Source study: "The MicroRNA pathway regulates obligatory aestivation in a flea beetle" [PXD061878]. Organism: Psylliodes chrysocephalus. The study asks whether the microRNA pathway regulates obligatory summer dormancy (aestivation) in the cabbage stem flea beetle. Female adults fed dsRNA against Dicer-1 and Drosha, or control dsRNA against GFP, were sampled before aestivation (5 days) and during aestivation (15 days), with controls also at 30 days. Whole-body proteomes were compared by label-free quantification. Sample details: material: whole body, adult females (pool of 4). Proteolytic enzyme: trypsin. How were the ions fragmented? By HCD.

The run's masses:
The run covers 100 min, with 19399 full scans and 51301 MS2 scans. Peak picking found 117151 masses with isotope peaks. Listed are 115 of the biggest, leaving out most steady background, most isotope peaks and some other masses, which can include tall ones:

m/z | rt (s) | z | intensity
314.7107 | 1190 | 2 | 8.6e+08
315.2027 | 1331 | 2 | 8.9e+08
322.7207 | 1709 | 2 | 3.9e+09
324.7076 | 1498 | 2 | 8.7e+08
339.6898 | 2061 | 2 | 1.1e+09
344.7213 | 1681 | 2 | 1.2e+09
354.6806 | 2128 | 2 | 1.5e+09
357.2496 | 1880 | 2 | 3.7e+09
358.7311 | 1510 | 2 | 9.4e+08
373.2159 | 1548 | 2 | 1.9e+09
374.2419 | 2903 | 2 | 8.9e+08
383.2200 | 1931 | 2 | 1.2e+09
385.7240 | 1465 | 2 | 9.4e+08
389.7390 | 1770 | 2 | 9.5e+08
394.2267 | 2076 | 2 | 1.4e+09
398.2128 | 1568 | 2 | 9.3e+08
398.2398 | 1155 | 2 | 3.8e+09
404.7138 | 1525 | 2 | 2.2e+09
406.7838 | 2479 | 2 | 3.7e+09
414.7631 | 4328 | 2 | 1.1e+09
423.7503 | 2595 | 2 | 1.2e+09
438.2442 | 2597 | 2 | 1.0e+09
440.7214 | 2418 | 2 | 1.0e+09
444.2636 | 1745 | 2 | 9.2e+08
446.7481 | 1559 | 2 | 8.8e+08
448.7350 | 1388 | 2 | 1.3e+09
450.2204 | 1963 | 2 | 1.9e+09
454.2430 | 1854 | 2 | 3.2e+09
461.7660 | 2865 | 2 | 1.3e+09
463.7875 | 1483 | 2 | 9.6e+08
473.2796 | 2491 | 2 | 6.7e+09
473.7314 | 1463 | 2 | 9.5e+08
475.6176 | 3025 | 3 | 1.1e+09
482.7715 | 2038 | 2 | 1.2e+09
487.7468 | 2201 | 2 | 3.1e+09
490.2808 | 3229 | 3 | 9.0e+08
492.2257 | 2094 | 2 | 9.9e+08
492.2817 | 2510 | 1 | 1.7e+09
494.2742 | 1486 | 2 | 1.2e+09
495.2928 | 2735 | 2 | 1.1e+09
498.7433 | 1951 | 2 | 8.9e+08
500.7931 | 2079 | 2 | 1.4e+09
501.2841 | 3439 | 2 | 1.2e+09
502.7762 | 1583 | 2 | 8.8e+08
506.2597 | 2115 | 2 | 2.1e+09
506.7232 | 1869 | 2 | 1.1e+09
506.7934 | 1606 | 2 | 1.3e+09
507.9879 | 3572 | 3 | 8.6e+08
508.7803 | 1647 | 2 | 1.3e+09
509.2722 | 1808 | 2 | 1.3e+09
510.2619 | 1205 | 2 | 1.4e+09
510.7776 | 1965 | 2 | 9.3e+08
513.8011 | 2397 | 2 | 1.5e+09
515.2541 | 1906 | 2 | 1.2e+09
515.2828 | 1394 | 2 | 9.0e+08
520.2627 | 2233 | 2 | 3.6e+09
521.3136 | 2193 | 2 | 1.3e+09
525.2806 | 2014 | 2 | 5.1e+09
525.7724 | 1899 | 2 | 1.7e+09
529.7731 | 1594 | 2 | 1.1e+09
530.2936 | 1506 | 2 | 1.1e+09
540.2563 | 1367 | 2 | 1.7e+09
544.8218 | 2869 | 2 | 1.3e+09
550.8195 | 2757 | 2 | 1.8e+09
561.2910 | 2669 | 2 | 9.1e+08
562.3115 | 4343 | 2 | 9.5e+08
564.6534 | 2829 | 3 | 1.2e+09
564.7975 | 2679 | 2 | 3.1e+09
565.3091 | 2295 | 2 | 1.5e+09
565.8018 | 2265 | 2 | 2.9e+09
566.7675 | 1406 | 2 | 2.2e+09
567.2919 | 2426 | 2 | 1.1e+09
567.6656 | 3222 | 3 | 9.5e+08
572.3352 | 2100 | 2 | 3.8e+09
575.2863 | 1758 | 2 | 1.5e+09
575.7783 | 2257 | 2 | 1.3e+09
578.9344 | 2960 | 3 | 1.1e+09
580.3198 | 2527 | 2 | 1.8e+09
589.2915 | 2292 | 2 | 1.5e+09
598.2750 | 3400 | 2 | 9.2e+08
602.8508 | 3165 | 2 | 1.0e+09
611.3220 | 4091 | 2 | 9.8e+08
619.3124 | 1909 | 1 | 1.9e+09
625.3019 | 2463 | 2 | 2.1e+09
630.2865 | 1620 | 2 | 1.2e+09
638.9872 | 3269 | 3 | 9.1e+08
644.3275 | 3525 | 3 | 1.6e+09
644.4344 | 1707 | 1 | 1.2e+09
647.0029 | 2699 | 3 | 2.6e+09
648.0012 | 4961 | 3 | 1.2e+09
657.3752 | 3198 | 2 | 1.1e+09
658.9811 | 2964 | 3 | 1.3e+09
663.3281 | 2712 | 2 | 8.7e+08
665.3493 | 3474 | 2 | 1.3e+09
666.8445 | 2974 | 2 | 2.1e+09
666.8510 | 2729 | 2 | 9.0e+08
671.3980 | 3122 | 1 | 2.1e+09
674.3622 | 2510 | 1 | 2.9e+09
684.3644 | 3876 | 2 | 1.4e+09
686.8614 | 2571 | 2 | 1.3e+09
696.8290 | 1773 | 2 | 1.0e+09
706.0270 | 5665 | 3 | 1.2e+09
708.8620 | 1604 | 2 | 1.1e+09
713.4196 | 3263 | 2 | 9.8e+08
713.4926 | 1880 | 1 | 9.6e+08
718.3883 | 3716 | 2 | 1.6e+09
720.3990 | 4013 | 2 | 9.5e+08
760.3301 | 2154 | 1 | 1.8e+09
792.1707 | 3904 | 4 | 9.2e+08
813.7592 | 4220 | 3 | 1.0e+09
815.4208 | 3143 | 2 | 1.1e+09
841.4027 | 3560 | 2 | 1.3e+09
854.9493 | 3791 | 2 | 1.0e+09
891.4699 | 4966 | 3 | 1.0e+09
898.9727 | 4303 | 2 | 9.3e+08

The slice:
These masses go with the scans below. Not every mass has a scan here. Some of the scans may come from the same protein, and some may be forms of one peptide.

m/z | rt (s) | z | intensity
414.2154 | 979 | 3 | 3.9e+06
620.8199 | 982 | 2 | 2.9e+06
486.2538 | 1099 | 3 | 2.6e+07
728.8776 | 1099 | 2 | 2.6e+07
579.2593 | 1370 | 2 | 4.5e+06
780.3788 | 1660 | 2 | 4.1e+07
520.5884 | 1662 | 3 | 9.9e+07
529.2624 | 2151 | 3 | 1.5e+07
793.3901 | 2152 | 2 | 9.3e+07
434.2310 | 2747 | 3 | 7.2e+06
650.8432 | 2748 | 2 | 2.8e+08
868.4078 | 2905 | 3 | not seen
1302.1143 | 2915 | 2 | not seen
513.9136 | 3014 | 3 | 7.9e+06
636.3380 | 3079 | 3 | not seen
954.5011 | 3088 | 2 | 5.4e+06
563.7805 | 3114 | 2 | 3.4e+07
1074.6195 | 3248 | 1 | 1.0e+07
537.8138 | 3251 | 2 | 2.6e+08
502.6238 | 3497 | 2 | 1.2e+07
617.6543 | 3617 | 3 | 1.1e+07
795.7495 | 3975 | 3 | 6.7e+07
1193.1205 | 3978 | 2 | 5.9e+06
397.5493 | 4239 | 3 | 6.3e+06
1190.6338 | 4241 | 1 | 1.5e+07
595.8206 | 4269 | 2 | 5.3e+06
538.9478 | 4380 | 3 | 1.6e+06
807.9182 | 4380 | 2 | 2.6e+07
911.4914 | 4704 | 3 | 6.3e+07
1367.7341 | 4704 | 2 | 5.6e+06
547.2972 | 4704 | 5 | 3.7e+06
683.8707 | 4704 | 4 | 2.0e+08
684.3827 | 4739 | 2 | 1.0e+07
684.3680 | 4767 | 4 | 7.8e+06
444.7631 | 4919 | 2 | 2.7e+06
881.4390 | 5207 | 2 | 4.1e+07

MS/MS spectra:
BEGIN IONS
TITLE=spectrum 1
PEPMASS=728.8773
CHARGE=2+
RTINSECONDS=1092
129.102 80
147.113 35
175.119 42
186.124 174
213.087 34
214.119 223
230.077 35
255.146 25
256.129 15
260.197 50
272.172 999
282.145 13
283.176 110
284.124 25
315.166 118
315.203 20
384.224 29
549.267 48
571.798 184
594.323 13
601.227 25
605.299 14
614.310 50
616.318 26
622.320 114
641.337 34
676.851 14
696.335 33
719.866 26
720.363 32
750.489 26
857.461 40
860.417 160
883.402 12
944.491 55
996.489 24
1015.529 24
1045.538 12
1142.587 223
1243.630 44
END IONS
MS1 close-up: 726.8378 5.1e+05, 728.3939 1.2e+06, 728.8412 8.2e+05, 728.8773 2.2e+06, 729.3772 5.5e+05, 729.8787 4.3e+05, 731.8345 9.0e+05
Best hit: NVTPGKPVDC[Carbamidomethyl]EIK
P(correct): 99%
From: Aconitate hydratase, mitochondrial (PSYICH_LOCUS15597, A0A9P0GMS2)
Ions assigned: {"y1-H2O": 129.102, "y1": 147.113, "a2": 186.124, "b2": 214.119, "int TPG": 256.129, "y2": 260.197, "int PGK": 283.176, "b3": 315.166, "int TPGK": 384.224, "y4": 549.267, "y10^2": 571.798, "int PGKPVD": 594.323, "int PVDC[Carbamidomethyl]E": 601.227, "y11^2": 622.320, "prec-H2O^2": 719.866, "prec-NH3^2": 720.363, "y7": 860.417, "y9": 1045.538, "y10": 1142.587, "y11": 1243.630}

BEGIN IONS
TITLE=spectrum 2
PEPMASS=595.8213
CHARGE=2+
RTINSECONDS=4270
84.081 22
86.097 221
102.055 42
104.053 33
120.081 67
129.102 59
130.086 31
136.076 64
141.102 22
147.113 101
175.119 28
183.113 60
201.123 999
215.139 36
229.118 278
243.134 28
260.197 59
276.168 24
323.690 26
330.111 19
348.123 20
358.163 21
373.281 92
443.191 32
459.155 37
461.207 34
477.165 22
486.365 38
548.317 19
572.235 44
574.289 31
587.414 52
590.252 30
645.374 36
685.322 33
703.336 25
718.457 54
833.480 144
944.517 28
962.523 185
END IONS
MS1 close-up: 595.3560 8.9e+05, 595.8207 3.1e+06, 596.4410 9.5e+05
Best hit: DLEDMTILIK
P(correct): 99%
From: Aconitate hydratase, mitochondrial (PSYICH_LOCUS15597, A0A9P0GMS2)
Ions assigned: {"immonium K-NH3": 84.081, "immonium L/I": 86.097, "immonium E": 102.055, "immonium M": 104.053, "y1-H2O": 129.102, "y1-NH3": 130.086, "y1": 147.113, "a2": 201.123, "int TI": 215.139, "b2": 229.118, "int LE": 243.134, "y2": 260.197, "int DMT-H2O": 330.111, "int DMT": 348.123, "b3": 358.163, "y3": 373.281, "int DMTI": 461.207, "int EDMT": 477.165, "y4": 486.365, "y5": 587.414, "y6": 718.457, "y7": 833.480, "y8-H2O": 944.517, "y8": 962.523}

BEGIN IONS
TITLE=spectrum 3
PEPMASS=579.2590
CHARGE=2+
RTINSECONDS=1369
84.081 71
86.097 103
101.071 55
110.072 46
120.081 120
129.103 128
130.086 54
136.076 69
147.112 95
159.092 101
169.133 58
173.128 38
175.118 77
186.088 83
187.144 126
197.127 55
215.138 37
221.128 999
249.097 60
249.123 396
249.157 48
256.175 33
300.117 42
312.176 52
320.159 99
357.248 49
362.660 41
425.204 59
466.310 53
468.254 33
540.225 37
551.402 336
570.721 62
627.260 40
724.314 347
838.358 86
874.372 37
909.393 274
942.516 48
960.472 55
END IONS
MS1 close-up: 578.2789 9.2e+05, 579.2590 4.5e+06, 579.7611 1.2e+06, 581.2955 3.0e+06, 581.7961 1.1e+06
Best hit: TFANPSDYDK
P(correct): 99%
From: Aconitate hydratase, mitochondrial (PSYICH_LOCUS15597, A0A9P0GMS2)
Ions assigned: {"immonium K-NH3": 84.081, "immonium F": 120.081, "y1-H2O": 129.103, "y1-NH3": 130.086, "immonium Y": 136.076, "y1": 147.112, "int AN": 186.088, "a2": 221.128, "b2": 249.123, "int PSD": 300.117, "b3": 320.159, "y6^2": 362.660, "y3": 425.204, "y4": 540.225, "y5": 627.260, "y6": 724.314, "y7": 838.358, "y8": 909.393}

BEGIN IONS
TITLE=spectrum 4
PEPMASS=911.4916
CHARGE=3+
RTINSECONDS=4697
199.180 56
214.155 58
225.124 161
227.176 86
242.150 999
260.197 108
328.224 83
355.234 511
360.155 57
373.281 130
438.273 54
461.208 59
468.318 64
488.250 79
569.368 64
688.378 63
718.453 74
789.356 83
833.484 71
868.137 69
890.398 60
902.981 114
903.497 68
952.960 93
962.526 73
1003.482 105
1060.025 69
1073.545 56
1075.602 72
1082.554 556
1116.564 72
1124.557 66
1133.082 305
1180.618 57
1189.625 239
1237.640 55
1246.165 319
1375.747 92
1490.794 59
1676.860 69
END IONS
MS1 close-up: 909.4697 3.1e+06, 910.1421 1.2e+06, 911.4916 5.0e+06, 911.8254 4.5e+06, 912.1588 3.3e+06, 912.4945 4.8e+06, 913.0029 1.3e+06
Relative to scan 2, this peptide measures about 1541.82 Da heavier. Shared peaks include scan 2's y2, y3, y6, y7 and y8.
Best hit: LQLLTPFDKWDGKDLEDMTILIK
P(correct): 99%
From: Aconitate hydratase, mitochondrial (PSYICH_LOCUS15597, A0A9P0GMS2)
Ions assigned: {"int LL-CO": 199.180, "a2": 214.155, "b2-NH3": 225.124, "int LL": 227.176, "b2": 242.150, "y2": 260.197, "int LLT": 328.224, "b3": 355.234, "int PFD": 360.155, "y3": 373.281, "int DMTI": 461.208, "b4": 468.318, "int PFDK": 488.250, "b5": 569.368, "y12^2": 688.378, "y6": 718.453, "int PFDKWD": 789.356, "y7": 833.484, "y15^2": 902.981, "y8": 962.526, "b18^2": 1073.545, "y9": 1075.602, "y18^2": 1082.554, "y19-NH3^2": 1124.557, "y19^2": 1133.082, "y20^2": 1189.625, "y21-NH3^2": 1237.640, "y21^2": 1246.165, "y12": 1375.747, "y13": 1490.794, "y14": 1676.860}

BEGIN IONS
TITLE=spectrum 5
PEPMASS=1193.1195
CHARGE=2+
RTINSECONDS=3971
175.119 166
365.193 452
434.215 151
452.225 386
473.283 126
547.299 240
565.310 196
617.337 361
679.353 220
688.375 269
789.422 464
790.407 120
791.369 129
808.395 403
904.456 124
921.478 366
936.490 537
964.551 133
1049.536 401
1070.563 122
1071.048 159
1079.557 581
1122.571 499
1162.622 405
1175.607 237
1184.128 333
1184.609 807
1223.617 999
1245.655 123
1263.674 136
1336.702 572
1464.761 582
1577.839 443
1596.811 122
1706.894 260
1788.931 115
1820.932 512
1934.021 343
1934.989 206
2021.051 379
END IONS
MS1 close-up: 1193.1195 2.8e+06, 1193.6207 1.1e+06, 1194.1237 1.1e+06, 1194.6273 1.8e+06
Best hit: LNHSLNELQITWFTAGSALNR
P(correct): 99%
From: Aconitate hydratase, mitochondrial (PSYICH_LOCUS15597, A0A9P0GMS2)
Ions assigned: {"y1": 175.119, "b3": 365.193, "b4-H2O": 434.215, "b4": 452.225, "y4": 473.283, "b5-H2O": 547.299, "b5": 565.310, "y6": 617.337, "b6": 679.353, "y7": 688.375, "y8": 789.422, "b13-NH3^2": 790.407, "b7-NH3": 791.369, "b7": 808.395, "b8-NH3": 904.456, "b8": 921.478, "y9": 936.490, "b9": 1049.536, "y19-NH3^2": 1071.048, "y19^2": 1079.557, "y10": 1122.571, "b10": 1162.622, "prec-NH3^2": 1184.609, "y11": 1223.617, "b11-H2O": 1245.655, "b11": 1263.674, "y12": 1336.702, "y13": 1464.761, "y14": 1577.839, "b13": 1596.811, "y15": 1706.894, "y16": 1820.932, "y17": 1934.021, "y18": 2021.051}

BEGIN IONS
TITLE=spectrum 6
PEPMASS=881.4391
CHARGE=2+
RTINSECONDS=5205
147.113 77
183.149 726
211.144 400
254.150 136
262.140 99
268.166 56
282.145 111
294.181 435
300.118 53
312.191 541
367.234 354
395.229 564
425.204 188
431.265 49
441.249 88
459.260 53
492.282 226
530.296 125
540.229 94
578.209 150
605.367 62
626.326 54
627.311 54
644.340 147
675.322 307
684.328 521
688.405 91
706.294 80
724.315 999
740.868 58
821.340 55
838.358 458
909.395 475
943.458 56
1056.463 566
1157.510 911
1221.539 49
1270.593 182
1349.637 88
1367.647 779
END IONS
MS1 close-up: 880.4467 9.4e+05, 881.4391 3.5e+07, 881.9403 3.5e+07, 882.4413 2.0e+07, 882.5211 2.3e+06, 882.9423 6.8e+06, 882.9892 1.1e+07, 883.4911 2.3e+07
Compared with scan 3, this peptide measures about 604.36 Da heavier. Shared peaks include that scan's y1, y3, y4, y6, y7 and y8.
Best hit: [Gln->pyro-Glu]-QGILPLTFANPSDYDK
P(correct): 99%
From: Aconitate hydratase, mitochondrial (PSYICH_LOCUS15597, A0A9P0GMS2)
Ions assigned: {"y1": 147.113, "int LP-CO": 183.149, "int LP": 211.144, "a3": 254.150, "y2": 262.140, "b3": 282.145, "int PLT-H2O": 294.181, "int PSD": 300.118, "int PLT": 312.191, "a4": 367.234, "b4": 395.229, "y3": 425.204, "int PLTF": 459.260, "b5": 492.282, "int PLTFA": 530.296, "y4": 540.229, "int PSDYD": 578.209, "b6": 605.367, "int PLTFAN": 644.340, "y12-H2O^2": 675.322, "y12^2": 684.328, "b7-H2O": 688.405, "y6": 724.315, "y13^2": 740.868, "y7": 838.358, "y8": 909.395, "y9": 1056.463, "y10": 1157.510, "y11": 1270.593, "y12-H2O": 1349.637, "y12": 1367.647}

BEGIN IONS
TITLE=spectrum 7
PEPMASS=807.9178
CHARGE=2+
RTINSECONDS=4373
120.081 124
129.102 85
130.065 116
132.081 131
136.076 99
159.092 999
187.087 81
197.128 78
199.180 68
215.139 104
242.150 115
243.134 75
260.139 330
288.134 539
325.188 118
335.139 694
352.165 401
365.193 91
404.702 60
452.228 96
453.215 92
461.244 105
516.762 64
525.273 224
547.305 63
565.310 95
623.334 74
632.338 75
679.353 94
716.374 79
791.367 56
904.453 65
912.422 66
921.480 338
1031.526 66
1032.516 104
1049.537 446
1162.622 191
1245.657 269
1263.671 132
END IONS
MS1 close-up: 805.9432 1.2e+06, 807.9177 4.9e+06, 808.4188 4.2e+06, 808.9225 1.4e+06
Against scan 5, the neutral mass is about 770.40 Da lighter. Recurring here: scan 5's b3, b4, b5, b6, b8, b9, b10 and b11. Moved by the same mass: scan 5's y10 to 352.165 (y2 here), y11 to 453.215 (y3 here).
Best hit: LNHSLNELQITWF
P(correct): 99%
From: Aconitate hydratase, mitochondrial (PSYICH_LOCUS15597, A0A9P0GMS2)
Ions assigned: {"immonium F": 120.081, "immonium W": 159.092, "int IT-H2O": 197.128, "int IT": 215.139, "int LQ": 242.150, "int EL": 243.134, "int TW-CO": 260.139, "int TW": 288.134, "y2": 352.165, "b3": 365.193, "b7^2": 404.702, "b4": 452.228, "y3": 453.215, "b8^2": 461.244, "b9-NH3^2": 516.762, "b9^2": 525.273, "b5-H2O": 547.305, "b5": 565.310, "b11-H2O^2": 623.334, "b11^2": 632.338, "b6": 679.353, "b12-H2O^2": 716.374, "b7-NH3": 791.367, "b8-NH3": 904.453, "b8": 921.480, "b9-H2O": 1031.526, "b9-NH3": 1032.516, "b9": 1049.537, "b10": 1162.622, "b11-H2O": 1245.657, "b11": 1263.671}

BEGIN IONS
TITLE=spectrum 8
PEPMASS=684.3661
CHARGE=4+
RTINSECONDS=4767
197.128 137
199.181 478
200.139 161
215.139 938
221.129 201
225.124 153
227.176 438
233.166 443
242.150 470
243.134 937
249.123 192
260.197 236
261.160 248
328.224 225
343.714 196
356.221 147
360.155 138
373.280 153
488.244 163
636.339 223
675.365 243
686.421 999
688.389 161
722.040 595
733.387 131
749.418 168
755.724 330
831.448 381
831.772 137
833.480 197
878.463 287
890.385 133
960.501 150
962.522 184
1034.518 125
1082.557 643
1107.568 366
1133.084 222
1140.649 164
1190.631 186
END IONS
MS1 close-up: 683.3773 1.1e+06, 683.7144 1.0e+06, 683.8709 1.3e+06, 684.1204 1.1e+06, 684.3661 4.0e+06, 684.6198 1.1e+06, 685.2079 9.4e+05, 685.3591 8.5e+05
Best hit: LQ[Deamidated]LLTPFDKWDGKDLEDMTILIK isolated at M+1
P(correct): 80%
Close rivals: LQLLTPFDKWDGKDLEDMTILIK isolated at M+2 (confidence 10%)
Either deamidation, or the instrument picked a heavier isotope.
From: Aconitate hydratase, mitochondrial (PSYICH_LOCUS15597, A0A9P0GMS2)
Ions assigned under the best match: {"int LL-CO": 199.181, "a2": 215.139, "b2-H2O": 225.124, "int LL": 227.176, "b2": 243.134, "y2": 260.197, "a3": 328.224, "b3": 356.221, "int PFD": 360.155, "y3": 373.280, "y12^2": 688.389, "y18^3": 722.040, "y19^3": 755.724, "y7": 833.480, "y16^2": 960.501, "y8": 962.522, "y18^2": 1082.557, "y19^2": 1133.084, "y10": 1190.631}

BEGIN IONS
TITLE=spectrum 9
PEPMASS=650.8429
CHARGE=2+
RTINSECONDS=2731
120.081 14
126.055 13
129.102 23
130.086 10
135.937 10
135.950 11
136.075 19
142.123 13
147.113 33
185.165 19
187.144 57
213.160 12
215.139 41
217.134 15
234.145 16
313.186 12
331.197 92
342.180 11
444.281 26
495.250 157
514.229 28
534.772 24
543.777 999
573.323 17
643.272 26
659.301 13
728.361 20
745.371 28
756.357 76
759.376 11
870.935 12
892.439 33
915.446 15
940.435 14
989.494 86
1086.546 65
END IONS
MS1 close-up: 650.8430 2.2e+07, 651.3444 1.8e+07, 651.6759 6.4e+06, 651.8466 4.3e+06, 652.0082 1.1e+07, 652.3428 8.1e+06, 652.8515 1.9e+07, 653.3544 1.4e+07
Best hit: LTPPFGDELPSK
P(correct): 99%
From: Aconitate hydratase, mitochondrial (PSYICH_LOCUS15597, A0A9P0GMS2)
Ions assigned: {"immonium F": 120.081, "y1-H2O": 129.102, "y1-NH3": 130.086, "y1": 147.113, "a2": 187.144, "b2": 215.139, "y2": 234.145, "y3-H2O": 313.186, "y3": 331.197, "int PPF": 342.180, "y4": 444.281, "y9^2": 495.250, "int PPFGD": 514.229, "y10-H2O^2": 534.772, "y10^2": 543.777, "y5": 573.323, "int PPFGDE": 643.272, "int PFGDEL": 659.301, "b7": 728.361, "y7": 745.371, "y8": 892.439, "y9": 989.494, "y10": 1086.546}

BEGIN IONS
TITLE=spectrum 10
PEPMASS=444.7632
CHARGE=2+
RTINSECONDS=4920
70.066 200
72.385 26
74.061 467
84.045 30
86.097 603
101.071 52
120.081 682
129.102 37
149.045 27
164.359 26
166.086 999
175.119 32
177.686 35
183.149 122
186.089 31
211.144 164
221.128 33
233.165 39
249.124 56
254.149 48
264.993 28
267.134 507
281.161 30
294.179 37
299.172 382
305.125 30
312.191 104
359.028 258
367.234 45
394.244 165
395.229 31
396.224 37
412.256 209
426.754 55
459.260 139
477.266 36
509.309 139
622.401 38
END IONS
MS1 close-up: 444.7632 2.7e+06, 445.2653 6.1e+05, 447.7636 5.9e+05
Best hit: QGILPLTF
P(correct): 99%
From: Aconitate hydratase, mitochondrial (PSYICH_LOCUS15597, A0A9P0GMS2)
Ions assigned: {"immonium P": 70.066, "immonium T": 74.061, "immonium Q-NH3": 84.045, "immonium L/I": 86.097, "a1": 101.071, "immonium F": 120.081, "y1": 166.086, "int LP-CO": 183.149, "b2": 186.089, "int LP": 211.144, "y2-H2O": 249.124, "y2": 267.134, "b3-H2O": 281.161, "int PLT-H2O": 294.179, "b3": 299.172, "int PLT": 312.191, "b4-H2O": 394.244, "b4-NH3": 395.229, "b4": 412.256, "y4-H2O": 459.260, "y4": 477.266, "b5": 509.309}

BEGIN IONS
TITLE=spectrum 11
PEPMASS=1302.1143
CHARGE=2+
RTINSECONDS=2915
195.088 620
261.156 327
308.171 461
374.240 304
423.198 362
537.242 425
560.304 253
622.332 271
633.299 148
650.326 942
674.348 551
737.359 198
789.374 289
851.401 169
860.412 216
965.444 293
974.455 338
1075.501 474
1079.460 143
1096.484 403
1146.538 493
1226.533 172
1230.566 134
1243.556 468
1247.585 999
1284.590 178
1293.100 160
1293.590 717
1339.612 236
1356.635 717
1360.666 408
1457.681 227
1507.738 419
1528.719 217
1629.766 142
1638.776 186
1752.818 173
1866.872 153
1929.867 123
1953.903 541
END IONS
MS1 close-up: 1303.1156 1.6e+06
Best hit: GHLDNISNNMFITATNADNGELNK
P(correct): 99%
From: Aconitate hydratase, mitochondrial (PSYICH_LOCUS15597, A0A9P0GMS2)
Ions assigned: {"b2": 195.088, "y2": 261.156, "b3": 308.171, "y3": 374.240, "b4": 423.198, "b5": 537.242, "y5": 560.304, "a6": 622.332, "b6-NH3": 633.299, "b6": 650.326, "y6": 674.348, "b7": 737.359, "y7": 789.374, "b8": 851.401, "y8": 860.412, "b9": 965.444, "y9": 974.455, "y10": 1075.501, "b10-NH3": 1079.460, "b10": 1096.484, "y11": 1146.538, "b11-NH3": 1226.533, "y12-NH3": 1230.566, "b11": 1243.556, "y12": 1247.585, "prec-H2O^2": 1293.100, "prec-NH3^2": 1293.590, "b12-NH3": 1339.612, "b12": 1356.635, "y13": 1360.666, "b13": 1457.681, "y14": 1507.738, "b14": 1528.719, "b15": 1629.766, "y15": 1638.776, "y16": 1752.818, "y17": 1866.872, "b18": 1929.867, "y18": 1953.903}

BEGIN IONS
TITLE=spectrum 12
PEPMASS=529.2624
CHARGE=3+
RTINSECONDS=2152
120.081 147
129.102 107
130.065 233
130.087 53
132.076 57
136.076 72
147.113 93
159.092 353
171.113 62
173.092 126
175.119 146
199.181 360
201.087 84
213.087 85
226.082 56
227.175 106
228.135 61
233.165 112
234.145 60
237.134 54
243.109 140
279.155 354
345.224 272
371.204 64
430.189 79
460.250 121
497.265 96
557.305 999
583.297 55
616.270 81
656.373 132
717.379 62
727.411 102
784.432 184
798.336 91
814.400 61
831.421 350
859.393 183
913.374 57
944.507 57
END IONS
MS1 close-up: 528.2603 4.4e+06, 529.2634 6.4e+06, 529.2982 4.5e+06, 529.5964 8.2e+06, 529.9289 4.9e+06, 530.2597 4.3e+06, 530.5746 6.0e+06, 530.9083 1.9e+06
Best hit: NQSTGQWGAVPDVAR
P(correct): 99%
From: Aconitate hydratase, mitochondrial (PSYICH_LOCUS15597, A0A9P0GMS2)
Ions assigned: {"immonium W": 159.092, "int AV": 171.113, "y1": 175.119, "int PD": 213.087, "b2-NH3": 226.082, "int GAV": 228.135, "b2": 243.109, "y5^2": 279.155, "y3": 345.224, "y4": 460.250, "y5": 557.305, "b6": 616.270, "y6": 656.373, "y7": 727.411, "y8": 784.432, "b9-NH3": 913.374}

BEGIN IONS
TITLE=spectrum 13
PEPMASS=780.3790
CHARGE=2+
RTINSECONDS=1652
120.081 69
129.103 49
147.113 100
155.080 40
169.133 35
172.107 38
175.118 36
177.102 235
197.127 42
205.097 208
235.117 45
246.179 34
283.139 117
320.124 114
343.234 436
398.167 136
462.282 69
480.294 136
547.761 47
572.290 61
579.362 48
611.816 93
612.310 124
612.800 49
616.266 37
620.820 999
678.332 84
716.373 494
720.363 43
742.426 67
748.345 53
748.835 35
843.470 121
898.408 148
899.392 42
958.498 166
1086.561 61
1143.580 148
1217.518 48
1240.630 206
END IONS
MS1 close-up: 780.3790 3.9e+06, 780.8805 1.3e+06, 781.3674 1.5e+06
Best hit: GFDPGQDTYVHPVK
P(correct): 99%
From: Aconitate hydratase, mitochondrial (PSYICH_LOCUS15597, A0A9P0GMS2)
Ions assigned: {"immonium F": 120.081, "y1-H2O": 129.103, "y1": 147.113, "int PG": 155.080, "int PV-CO": 169.133, "a2": 177.102, "int PV": 197.127, "b2": 205.097, "int HP": 235.117, "y2": 246.179, "int PGQ": 283.139, "b3": 320.124, "y3": 343.234, "int DPGQ": 398.167, "y4-H2O": 462.282, "y4": 480.294, "y10^2": 572.290, "y5": 579.362, "y11-H2O^2": 611.816, "y11-NH3^2": 612.310, "y11^2": 620.820, "y12^2": 678.332, "y6": 742.426, "y7": 843.470, "y8": 958.498, "y9": 1086.561, "y10": 1143.580, "b11": 1217.518, "y11": 1240.630}

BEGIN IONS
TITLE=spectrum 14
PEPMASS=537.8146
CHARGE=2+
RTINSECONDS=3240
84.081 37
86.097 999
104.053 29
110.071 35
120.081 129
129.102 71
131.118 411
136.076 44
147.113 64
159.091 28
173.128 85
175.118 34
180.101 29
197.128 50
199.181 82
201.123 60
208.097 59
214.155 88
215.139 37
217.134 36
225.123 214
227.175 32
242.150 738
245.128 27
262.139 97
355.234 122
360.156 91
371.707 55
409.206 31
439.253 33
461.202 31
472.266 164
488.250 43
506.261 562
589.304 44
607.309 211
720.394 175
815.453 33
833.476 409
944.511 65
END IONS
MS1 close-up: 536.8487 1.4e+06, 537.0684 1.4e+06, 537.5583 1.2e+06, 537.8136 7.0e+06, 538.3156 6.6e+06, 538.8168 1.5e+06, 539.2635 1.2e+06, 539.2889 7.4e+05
Best hit: LQLLTPFDK
P(correct): 99%
From: Aconitate hydratase, mitochondrial (PSYICH_LOCUS15597, A0A9P0GMS2)
Ions assigned: {"immonium K-NH3": 84.081, "immonium L/I": 86.097, "immonium F": 120.081, "y1-H2O": 129.102, "y1": 147.113, "int LT-H2O": 197.128, "int LL-CO": 199.181, "a2": 214.155, "int LT": 215.139, "int PF-CO": 217.134, "b2-NH3": 225.123, "int LL": 227.175, "b2": 242.150, "int PF": 245.128, "y2": 262.139, "b3": 355.234, "int PFD": 360.156, "y3": 409.206, "int TPFD": 461.202, "y8-H2O^2": 472.266, "y4-H2O": 488.250, "y4": 506.261, "y5-H2O": 589.304, "y5": 607.309, "y6": 720.394, "y7": 833.476, "y8-NH3": 944.511}

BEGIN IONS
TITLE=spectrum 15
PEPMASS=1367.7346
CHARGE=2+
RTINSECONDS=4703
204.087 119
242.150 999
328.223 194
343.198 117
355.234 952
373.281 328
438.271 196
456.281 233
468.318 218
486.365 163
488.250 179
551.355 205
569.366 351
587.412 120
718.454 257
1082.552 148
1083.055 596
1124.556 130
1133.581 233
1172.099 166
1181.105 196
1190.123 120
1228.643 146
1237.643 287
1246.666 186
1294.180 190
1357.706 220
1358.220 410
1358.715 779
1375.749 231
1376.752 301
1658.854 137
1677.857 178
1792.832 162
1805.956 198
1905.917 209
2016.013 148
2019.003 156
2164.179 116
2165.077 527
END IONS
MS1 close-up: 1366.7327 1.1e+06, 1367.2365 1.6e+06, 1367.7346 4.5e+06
Best hit: LQLLTPFDKWDGKDLEDMTILIK isolated at M+2
P(correct): 90%
From: Aconitate hydratase, mitochondrial (PSYICH_LOCUS15597, A0A9P0GMS2)
Ions assigned: {"b2": 242.150, "int LLT": 328.223, "b3": 355.234, "y3": 373.281, "int QLLT": 456.281, "b4": 468.318, "y4": 486.365, "int PFDK": 488.250, "b5-H2O": 551.355, "b5": 569.366, "y5": 587.412, "y6": 718.454, "y18^2": 1082.552, "y18^2 iso1": 1083.055, "y19-NH3^2": 1124.556, "y20-NH3^2": 1181.105, "y21-NH3^2": 1237.643, "b11": 1357.706, "prec-NH3^2": 1358.220, "y12-NH3": 1358.715, "y12": 1375.749, "y12 iso1": 1376.752, "y14-H2O": 1658.854}

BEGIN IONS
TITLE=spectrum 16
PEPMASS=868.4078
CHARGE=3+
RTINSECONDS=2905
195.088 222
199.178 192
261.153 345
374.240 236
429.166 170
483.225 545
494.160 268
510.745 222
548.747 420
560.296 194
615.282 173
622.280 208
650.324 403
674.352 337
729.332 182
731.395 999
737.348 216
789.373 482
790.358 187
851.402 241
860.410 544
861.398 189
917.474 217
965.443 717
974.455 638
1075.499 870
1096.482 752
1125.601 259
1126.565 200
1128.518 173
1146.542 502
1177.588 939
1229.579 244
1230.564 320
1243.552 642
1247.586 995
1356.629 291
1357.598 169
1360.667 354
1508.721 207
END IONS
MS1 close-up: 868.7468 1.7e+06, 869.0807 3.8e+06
The same neutral mass as scan 11, in a different charge state and at about the same time. The peaks in common include scan 11's y6, y7, y8, y9, y10, y11, y12 and y13.
Best hit: GHLDNISNNMFITATNADNGELNK
P(correct): 99%
From: Aconitate hydratase, mitochondrial (PSYICH_LOCUS15597, A0A9P0GMS2)
Ions assigned: {"b2": 195.088, "y2": 261.153, "y3": 374.240, "b9^2": 483.225, "b10^2": 548.747, "b11^2": 622.280, "b6": 650.324, "y6": 674.352, "y7": 789.373, "b8": 851.402, "y8": 860.410, "b9": 965.443, "y9": 974.455, "y10": 1075.499, "b10": 1096.482, "y11-H2O": 1128.518, "y11": 1146.542, "y12-H2O": 1229.579, "y12-NH3": 1230.564, "b11": 1243.552, "y12": 1247.586, "b12": 1356.629, "y13": 1360.667}

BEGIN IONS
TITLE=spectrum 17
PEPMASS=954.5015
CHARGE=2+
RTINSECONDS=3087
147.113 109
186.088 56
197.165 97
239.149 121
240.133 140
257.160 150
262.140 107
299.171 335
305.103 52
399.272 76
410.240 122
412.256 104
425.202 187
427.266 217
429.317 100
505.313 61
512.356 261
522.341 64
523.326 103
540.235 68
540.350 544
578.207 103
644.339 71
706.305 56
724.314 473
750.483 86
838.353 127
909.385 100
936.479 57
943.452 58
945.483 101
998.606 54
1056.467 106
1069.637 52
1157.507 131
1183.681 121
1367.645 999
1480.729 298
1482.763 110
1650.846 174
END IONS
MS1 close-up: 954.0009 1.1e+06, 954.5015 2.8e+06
Best hit: KQGILPLTFANPSDYDK isolated at M+1
P(correct): 99%
From: Aconitate hydratase, mitochondrial (PSYICH_LOCUS15597, A0A9P0GMS2)
Ions assigned: {"y1": 147.113, "int QG": 186.088, "b2-H2O": 239.149, "b2-NH3": 240.133, "b2": 257.160, "y2": 262.140, "int QGI": 299.171, "a4": 399.272, "b4-NH3": 410.240, "int QGIL": 412.256, "y3": 425.202, "b4": 427.266, "a5": 512.356, "b5-H2O": 522.341, "b5-NH3": 523.326, "y4": 540.235, "b5": 540.350, "int PSDYD": 578.207, "int PLTFAN": 644.339, "y6-H2O": 706.305, "y6": 724.314, "b7": 750.483, "y7": 838.353, "y8": 909.385, "prec-NH3^2": 945.483, "b9": 998.606, "y9": 1056.467, "b10": 1069.637, "y10": 1157.507, "b11": 1183.681, "y12": 1367.645, "y13": 1480.729, "y15": 1650.846}

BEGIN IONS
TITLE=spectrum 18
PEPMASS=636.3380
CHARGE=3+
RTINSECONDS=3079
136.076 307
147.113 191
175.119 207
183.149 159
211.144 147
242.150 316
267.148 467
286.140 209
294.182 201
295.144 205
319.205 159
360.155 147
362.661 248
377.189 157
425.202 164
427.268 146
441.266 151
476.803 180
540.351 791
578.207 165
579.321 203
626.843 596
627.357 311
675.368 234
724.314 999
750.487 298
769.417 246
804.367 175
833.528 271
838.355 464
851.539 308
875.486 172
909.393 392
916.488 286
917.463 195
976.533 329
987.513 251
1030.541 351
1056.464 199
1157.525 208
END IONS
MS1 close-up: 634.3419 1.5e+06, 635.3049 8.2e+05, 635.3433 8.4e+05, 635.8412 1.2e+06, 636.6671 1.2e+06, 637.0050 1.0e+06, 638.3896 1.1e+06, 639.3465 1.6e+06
Relative to scan 3, this peptide measures about 749.49 Da heavier. The peaks in common include that scan's y1, y3, y6, y6^2, y7 and y8.
Best hit: KQGILPLTFANPSDYDK
P(correct): 99%
From: Aconitate hydratase, mitochondrial (PSYICH_LOCUS15597, A0A9P0GMS2)
Ions assigned: {"immonium Y": 136.076, "y1": 147.113, "int LP-CO": 183.149, "int LP": 211.144, "b6^2": 319.205, "y6^2": 362.661, "y3": 425.202, "b4": 427.268, "b5": 540.351, "int PSDYD": 578.207, "y6": 724.314, "b7": 750.487, "b8-H2O": 833.528, "y7": 838.355, "b8": 851.539, "y8": 909.393, "y9": 1056.464}

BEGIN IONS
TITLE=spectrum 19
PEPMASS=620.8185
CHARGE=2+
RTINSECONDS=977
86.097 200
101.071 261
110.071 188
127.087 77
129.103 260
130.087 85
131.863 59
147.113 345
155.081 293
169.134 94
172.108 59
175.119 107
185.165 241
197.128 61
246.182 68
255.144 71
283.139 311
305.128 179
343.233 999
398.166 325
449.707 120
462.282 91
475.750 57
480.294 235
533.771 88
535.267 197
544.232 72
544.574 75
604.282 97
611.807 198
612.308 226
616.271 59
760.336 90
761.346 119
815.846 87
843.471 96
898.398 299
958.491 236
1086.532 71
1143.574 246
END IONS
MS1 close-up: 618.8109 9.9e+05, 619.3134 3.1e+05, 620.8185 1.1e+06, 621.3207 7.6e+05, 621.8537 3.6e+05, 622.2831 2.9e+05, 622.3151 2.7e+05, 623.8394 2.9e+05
Compared with scan 13, the neutral mass is about 319.12 Da lighter. Shared peaks include scan 13's y1, y2, y3, y4, y7, y8 and y10. Moved by the same mass: scan 13's b11 to 898.398 (b8 here).
Best hit: PGQDTYVHPVK
P(correct): 99%
From: Aconitate hydratase, mitochondrial (PSYICH_LOCUS15597, A0A9P0GMS2)
Ions assigned: {"immonium Q": 101.071, "immonium H": 110.071, "a2": 127.087, "y1-H2O": 129.103, "y1-NH3": 130.087, "y1": 147.113, "b2": 155.081, "int PV-CO": 169.134, "int PV": 197.128, "y2": 246.182, "a3": 255.144, "b3": 283.139, "y3": 343.233, "b4": 398.166, "b8^2": 449.707, "y4-H2O": 462.282, "y4": 480.294, "y9-NH3^2": 535.267, "prec-H2O^2": 611.807, "prec-NH3^2": 612.308, "b7": 761.346, "y7": 843.471, "b8": 898.398, "y8": 958.491, "y10": 1143.574}

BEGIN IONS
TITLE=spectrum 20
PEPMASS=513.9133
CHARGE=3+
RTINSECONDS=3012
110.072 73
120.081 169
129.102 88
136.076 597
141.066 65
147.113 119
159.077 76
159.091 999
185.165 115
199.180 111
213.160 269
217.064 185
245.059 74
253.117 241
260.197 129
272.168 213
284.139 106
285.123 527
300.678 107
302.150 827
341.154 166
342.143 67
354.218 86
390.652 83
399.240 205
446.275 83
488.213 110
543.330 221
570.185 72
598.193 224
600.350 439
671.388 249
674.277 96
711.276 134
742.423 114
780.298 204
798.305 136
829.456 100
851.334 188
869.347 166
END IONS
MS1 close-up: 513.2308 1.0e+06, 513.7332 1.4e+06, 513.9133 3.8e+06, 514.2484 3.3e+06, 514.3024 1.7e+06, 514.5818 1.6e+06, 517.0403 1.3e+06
Best hit: C[Pyro-carbamidomethyl]TTDHISAAGPWLK
P(correct): 75%
From: Aconitate hydratase, mitochondrial (PSYICH_LOCUS15597, A0A9P0GMS2), if the peptide is right
Ions assigned: {"immonium H": 110.072, "y1-H2O": 129.102, "int SA-H2O": 141.066, "y1": 147.113, "int SA": 159.077, "immonium W": 159.091, "a2": 217.064, "b2": 245.059, "y2": 260.197, "y4^2": 272.168, "int PW": 284.139, "y5^2": 300.678, "b7-H2O^2": 390.652, "y3": 446.275, "y4": 543.330, "b5": 598.193, "y5": 600.350, "y6": 671.388, "b6": 711.276, "y7": 742.423, "b7-H2O": 780.298, "b7": 798.305, "y8": 829.456, "b8-H2O": 851.334, "b8": 869.347}

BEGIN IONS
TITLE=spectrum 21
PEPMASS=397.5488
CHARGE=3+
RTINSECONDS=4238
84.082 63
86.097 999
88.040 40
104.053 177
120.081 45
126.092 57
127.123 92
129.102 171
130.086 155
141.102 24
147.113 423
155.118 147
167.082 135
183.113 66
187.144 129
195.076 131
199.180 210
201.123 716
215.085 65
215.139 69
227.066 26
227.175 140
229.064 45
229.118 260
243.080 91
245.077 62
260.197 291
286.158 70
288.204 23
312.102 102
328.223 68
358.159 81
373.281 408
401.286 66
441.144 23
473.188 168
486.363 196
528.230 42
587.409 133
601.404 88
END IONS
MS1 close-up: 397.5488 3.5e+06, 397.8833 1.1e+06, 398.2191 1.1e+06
Same neutral mass as scan 2, in a different charge state. Recurring here: scan 2's b2, b3, y1, y2, y3, y4 and y5.
Best hit: DLEDMTILIK
P(correct): 99%
From: Aconitate hydratase, mitochondrial (PSYICH_LOCUS15597, A0A9P0GMS2)
Ions assigned: {"immonium K-NH3": 84.082, "immonium L/I": 86.097, "a1": 88.040, "immonium M": 104.053, "y1-H2O": 129.102, "y1-NH3": 130.086, "y1": 147.113, "y3^2": 187.144, "int IL-CO": 199.180, "a2": 201.123, "int TI": 215.139, "int ED-H2O": 227.066, "int IL": 227.175, "b2": 229.118, "int ED": 245.077, "y2": 260.197, "int TIL": 328.223, "b3": 358.159, "y3": 373.281, "b4": 473.188, "y4": 486.363, "y5": 587.409}

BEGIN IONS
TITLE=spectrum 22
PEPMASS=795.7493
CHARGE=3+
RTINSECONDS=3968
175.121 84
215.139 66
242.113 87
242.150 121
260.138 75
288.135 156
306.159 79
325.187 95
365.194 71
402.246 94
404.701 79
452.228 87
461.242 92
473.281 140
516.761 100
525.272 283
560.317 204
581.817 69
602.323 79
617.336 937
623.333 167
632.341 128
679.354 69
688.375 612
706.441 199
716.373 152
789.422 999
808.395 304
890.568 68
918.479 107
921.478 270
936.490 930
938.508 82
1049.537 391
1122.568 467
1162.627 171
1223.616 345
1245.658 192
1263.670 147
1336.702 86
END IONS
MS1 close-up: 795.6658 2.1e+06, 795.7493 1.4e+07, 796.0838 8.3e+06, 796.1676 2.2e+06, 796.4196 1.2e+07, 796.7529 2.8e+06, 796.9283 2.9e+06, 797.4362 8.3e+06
Same neutral mass as scan 5, at another charge and at about the same time. The peaks in common include that scan's y4, y6, y7, y8, y9, y10, y11 and y12.
Best hit: LNHSLNELQITWFTAGSALNR
P(correct): 99%
From: Aconitate hydratase, mitochondrial (PSYICH_LOCUS15597, A0A9P0GMS2)
Ions assigned: {"y1": 175.121, "int IT": 215.139, "int LQ": 242.150, "int TW-CO": 260.138, "int TW": 288.135, "b3": 365.194, "y3": 402.246, "b7^2": 404.701, "b4": 452.228, "b8^2": 461.242, "y4": 473.281, "b9-NH3^2": 516.761, "b9^2": 525.272, "y5": 560.317, "b10^2": 581.817, "y6": 617.336, "b11-H2O^2": 623.333, "b11^2": 632.341, "b6": 679.354, "y7": 688.375, "b12-H2O^2": 716.373, "y8": 789.422, "b7": 808.395, "y9-H2O": 918.479, "b8": 921.478, "y9": 936.490, "b9": 1049.537, "y10": 1122.568, "b10": 1162.627, "y11": 1223.616, "b11-H2O": 1245.658, "b11": 1263.670, "y12": 1336.702}

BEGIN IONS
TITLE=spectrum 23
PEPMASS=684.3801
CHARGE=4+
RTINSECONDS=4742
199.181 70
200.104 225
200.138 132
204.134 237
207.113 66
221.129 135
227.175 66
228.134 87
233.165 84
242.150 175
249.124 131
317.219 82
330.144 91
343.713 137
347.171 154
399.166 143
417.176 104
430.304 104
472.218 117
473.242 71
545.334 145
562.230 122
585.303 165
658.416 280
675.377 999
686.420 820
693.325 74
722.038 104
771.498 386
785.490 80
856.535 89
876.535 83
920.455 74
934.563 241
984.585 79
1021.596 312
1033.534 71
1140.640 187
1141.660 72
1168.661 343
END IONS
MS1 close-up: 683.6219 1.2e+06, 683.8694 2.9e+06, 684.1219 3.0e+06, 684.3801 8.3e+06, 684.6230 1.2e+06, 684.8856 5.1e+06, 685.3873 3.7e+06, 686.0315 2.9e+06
Best hit: unidentified

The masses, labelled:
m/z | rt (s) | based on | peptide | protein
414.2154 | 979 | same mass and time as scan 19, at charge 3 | PGQDTYVHPVK | Aconitate hydratase, mitochondrial (A0A9P0GMS2)
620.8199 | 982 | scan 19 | PGQDTYVHPVK | Aconitate hydratase, mitochondrial (A0A9P0GMS2)
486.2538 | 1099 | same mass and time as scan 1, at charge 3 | NVTPGKPVDC[Carbamidomethyl]EIK | Aconitate hydratase, mitochondrial (A0A9P0GMS2)
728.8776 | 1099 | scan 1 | NVTPGKPVDC[Carbamidomethyl]EIK | Aconitate hydratase, mitochondrial (A0A9P0GMS2)
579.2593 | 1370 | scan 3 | TFANPSDYDK | Aconitate hydratase, mitochondrial (A0A9P0GMS2)
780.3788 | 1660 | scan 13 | GFDPGQDTYVHPVK | Aconitate hydratase, mitochondrial (A0A9P0GMS2)
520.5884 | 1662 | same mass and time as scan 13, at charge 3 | GFDPGQDTYVHPVK | Aconitate hydratase, mitochondrial (A0A9P0GMS2)
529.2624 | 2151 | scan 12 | NQSTGQWGAVPDVAR | Aconitate hydratase, mitochondrial (A0A9P0GMS2)
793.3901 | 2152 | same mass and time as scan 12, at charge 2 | NQSTGQWGAVPDVAR | Aconitate hydratase, mitochondrial (A0A9P0GMS2)
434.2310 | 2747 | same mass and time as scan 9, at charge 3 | LTPPFGDELPSK | Aconitate hydratase, mitochondrial (A0A9P0GMS2)
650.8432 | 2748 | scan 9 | LTPPFGDELPSK | Aconitate hydratase, mitochondrial (A0A9P0GMS2)
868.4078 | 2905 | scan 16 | GHLDNISNNMFITATNADNGELNK | Aconitate hydratase, mitochondrial (A0A9P0GMS2)
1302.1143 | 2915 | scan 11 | GHLDNISNNMFITATNADNGELNK | Aconitate hydratase, mitochondrial (A0A9P0GMS2)
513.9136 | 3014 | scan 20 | C[Pyro-carbamidomethyl]TTDHISAAGPWLK (uncertain) | Aconitate hydratase, mitochondrial (A0A9P0GMS2), if the peptide is right
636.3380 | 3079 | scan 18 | KQGILPLTFANPSDYDK | Aconitate hydratase, mitochondrial (A0A9P0GMS2)
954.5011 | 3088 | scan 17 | KQGILPLTFANPSDYDK isolated at M+1 | Aconitate hydratase, mitochondrial (A0A9P0GMS2)
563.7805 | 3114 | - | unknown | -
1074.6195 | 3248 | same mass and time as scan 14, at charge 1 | LQLLTPFDK | Aconitate hydratase, mitochondrial (A0A9P0GMS2)
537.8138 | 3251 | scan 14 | LQLLTPFDK | Aconitate hydratase, mitochondrial (A0A9P0GMS2)
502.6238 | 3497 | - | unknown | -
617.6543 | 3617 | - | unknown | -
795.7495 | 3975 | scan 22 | LNHSLNELQITWFTAGSALNR | Aconitate hydratase, mitochondrial (A0A9P0GMS2)
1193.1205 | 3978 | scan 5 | LNHSLNELQITWFTAGSALNR | Aconitate hydratase, mitochondrial (A0A9P0GMS2)
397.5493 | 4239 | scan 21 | DLEDMTILIK | Aconitate hydratase, mitochondrial (A0A9P0GMS2)
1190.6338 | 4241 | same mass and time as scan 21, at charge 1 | DLEDMTILIK | Aconitate hydratase, mitochondrial (A0A9P0GMS2)
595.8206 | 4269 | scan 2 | DLEDMTILIK | Aconitate hydratase, mitochondrial (A0A9P0GMS2)
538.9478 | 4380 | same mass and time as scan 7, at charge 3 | LNHSLNELQITWF | Aconitate hydratase, mitochondrial (A0A9P0GMS2)
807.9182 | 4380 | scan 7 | LNHSLNELQITWF | Aconitate hydratase, mitochondrial (A0A9P0GMS2)
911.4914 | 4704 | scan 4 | LQLLTPFDKWDGKDLEDMTILIK | Aconitate hydratase, mitochondrial (A0A9P0GMS2)
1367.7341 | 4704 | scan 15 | LQLLTPFDKWDGKDLEDMTILIK isolated at M+2 | Aconitate hydratase, mitochondrial (A0A9P0GMS2)
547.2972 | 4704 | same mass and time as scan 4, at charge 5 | LQLLTPFDKWDGKDLEDMTILIK | Aconitate hydratase, mitochondrial (A0A9P0GMS2)
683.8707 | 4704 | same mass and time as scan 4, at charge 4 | LQLLTPFDKWDGKDLEDMTILIK | Aconitate hydratase, mitochondrial (A0A9P0GMS2)
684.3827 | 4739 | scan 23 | unknown | -
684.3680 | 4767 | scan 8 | LQ[Deamidated]LLTPFDKWDGKDLEDMTILIK isolated at M+1 (uncertain) | Aconitate hydratase, mitochondrial (A0A9P0GMS2)
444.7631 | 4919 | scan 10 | QGILPLTF | Aconitate hydratase, mitochondrial (A0A9P0GMS2)
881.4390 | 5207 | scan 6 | [Gln->pyro-Glu]-QGILPLTFANPSDYDK | Aconitate hydratase, mitochondrial (A0A9P0GMS2)

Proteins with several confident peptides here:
- Scans 1, 2, 3, 4, 5, 6, 7, 8, 9, 10, 11, 12, 13, 14, 15, 16, 17, 18, 19, 21 and 22: 15 peptides of Aconitate hydratase, mitochondrial (PSYICH_LOCUS15597, A0A9P0GMS2). These scans cover residues 530-555, 571-593, 614-637, 640-654, 707-723, 737-749 and 760-780 of its 786 residues. Scan 20 may belong here too.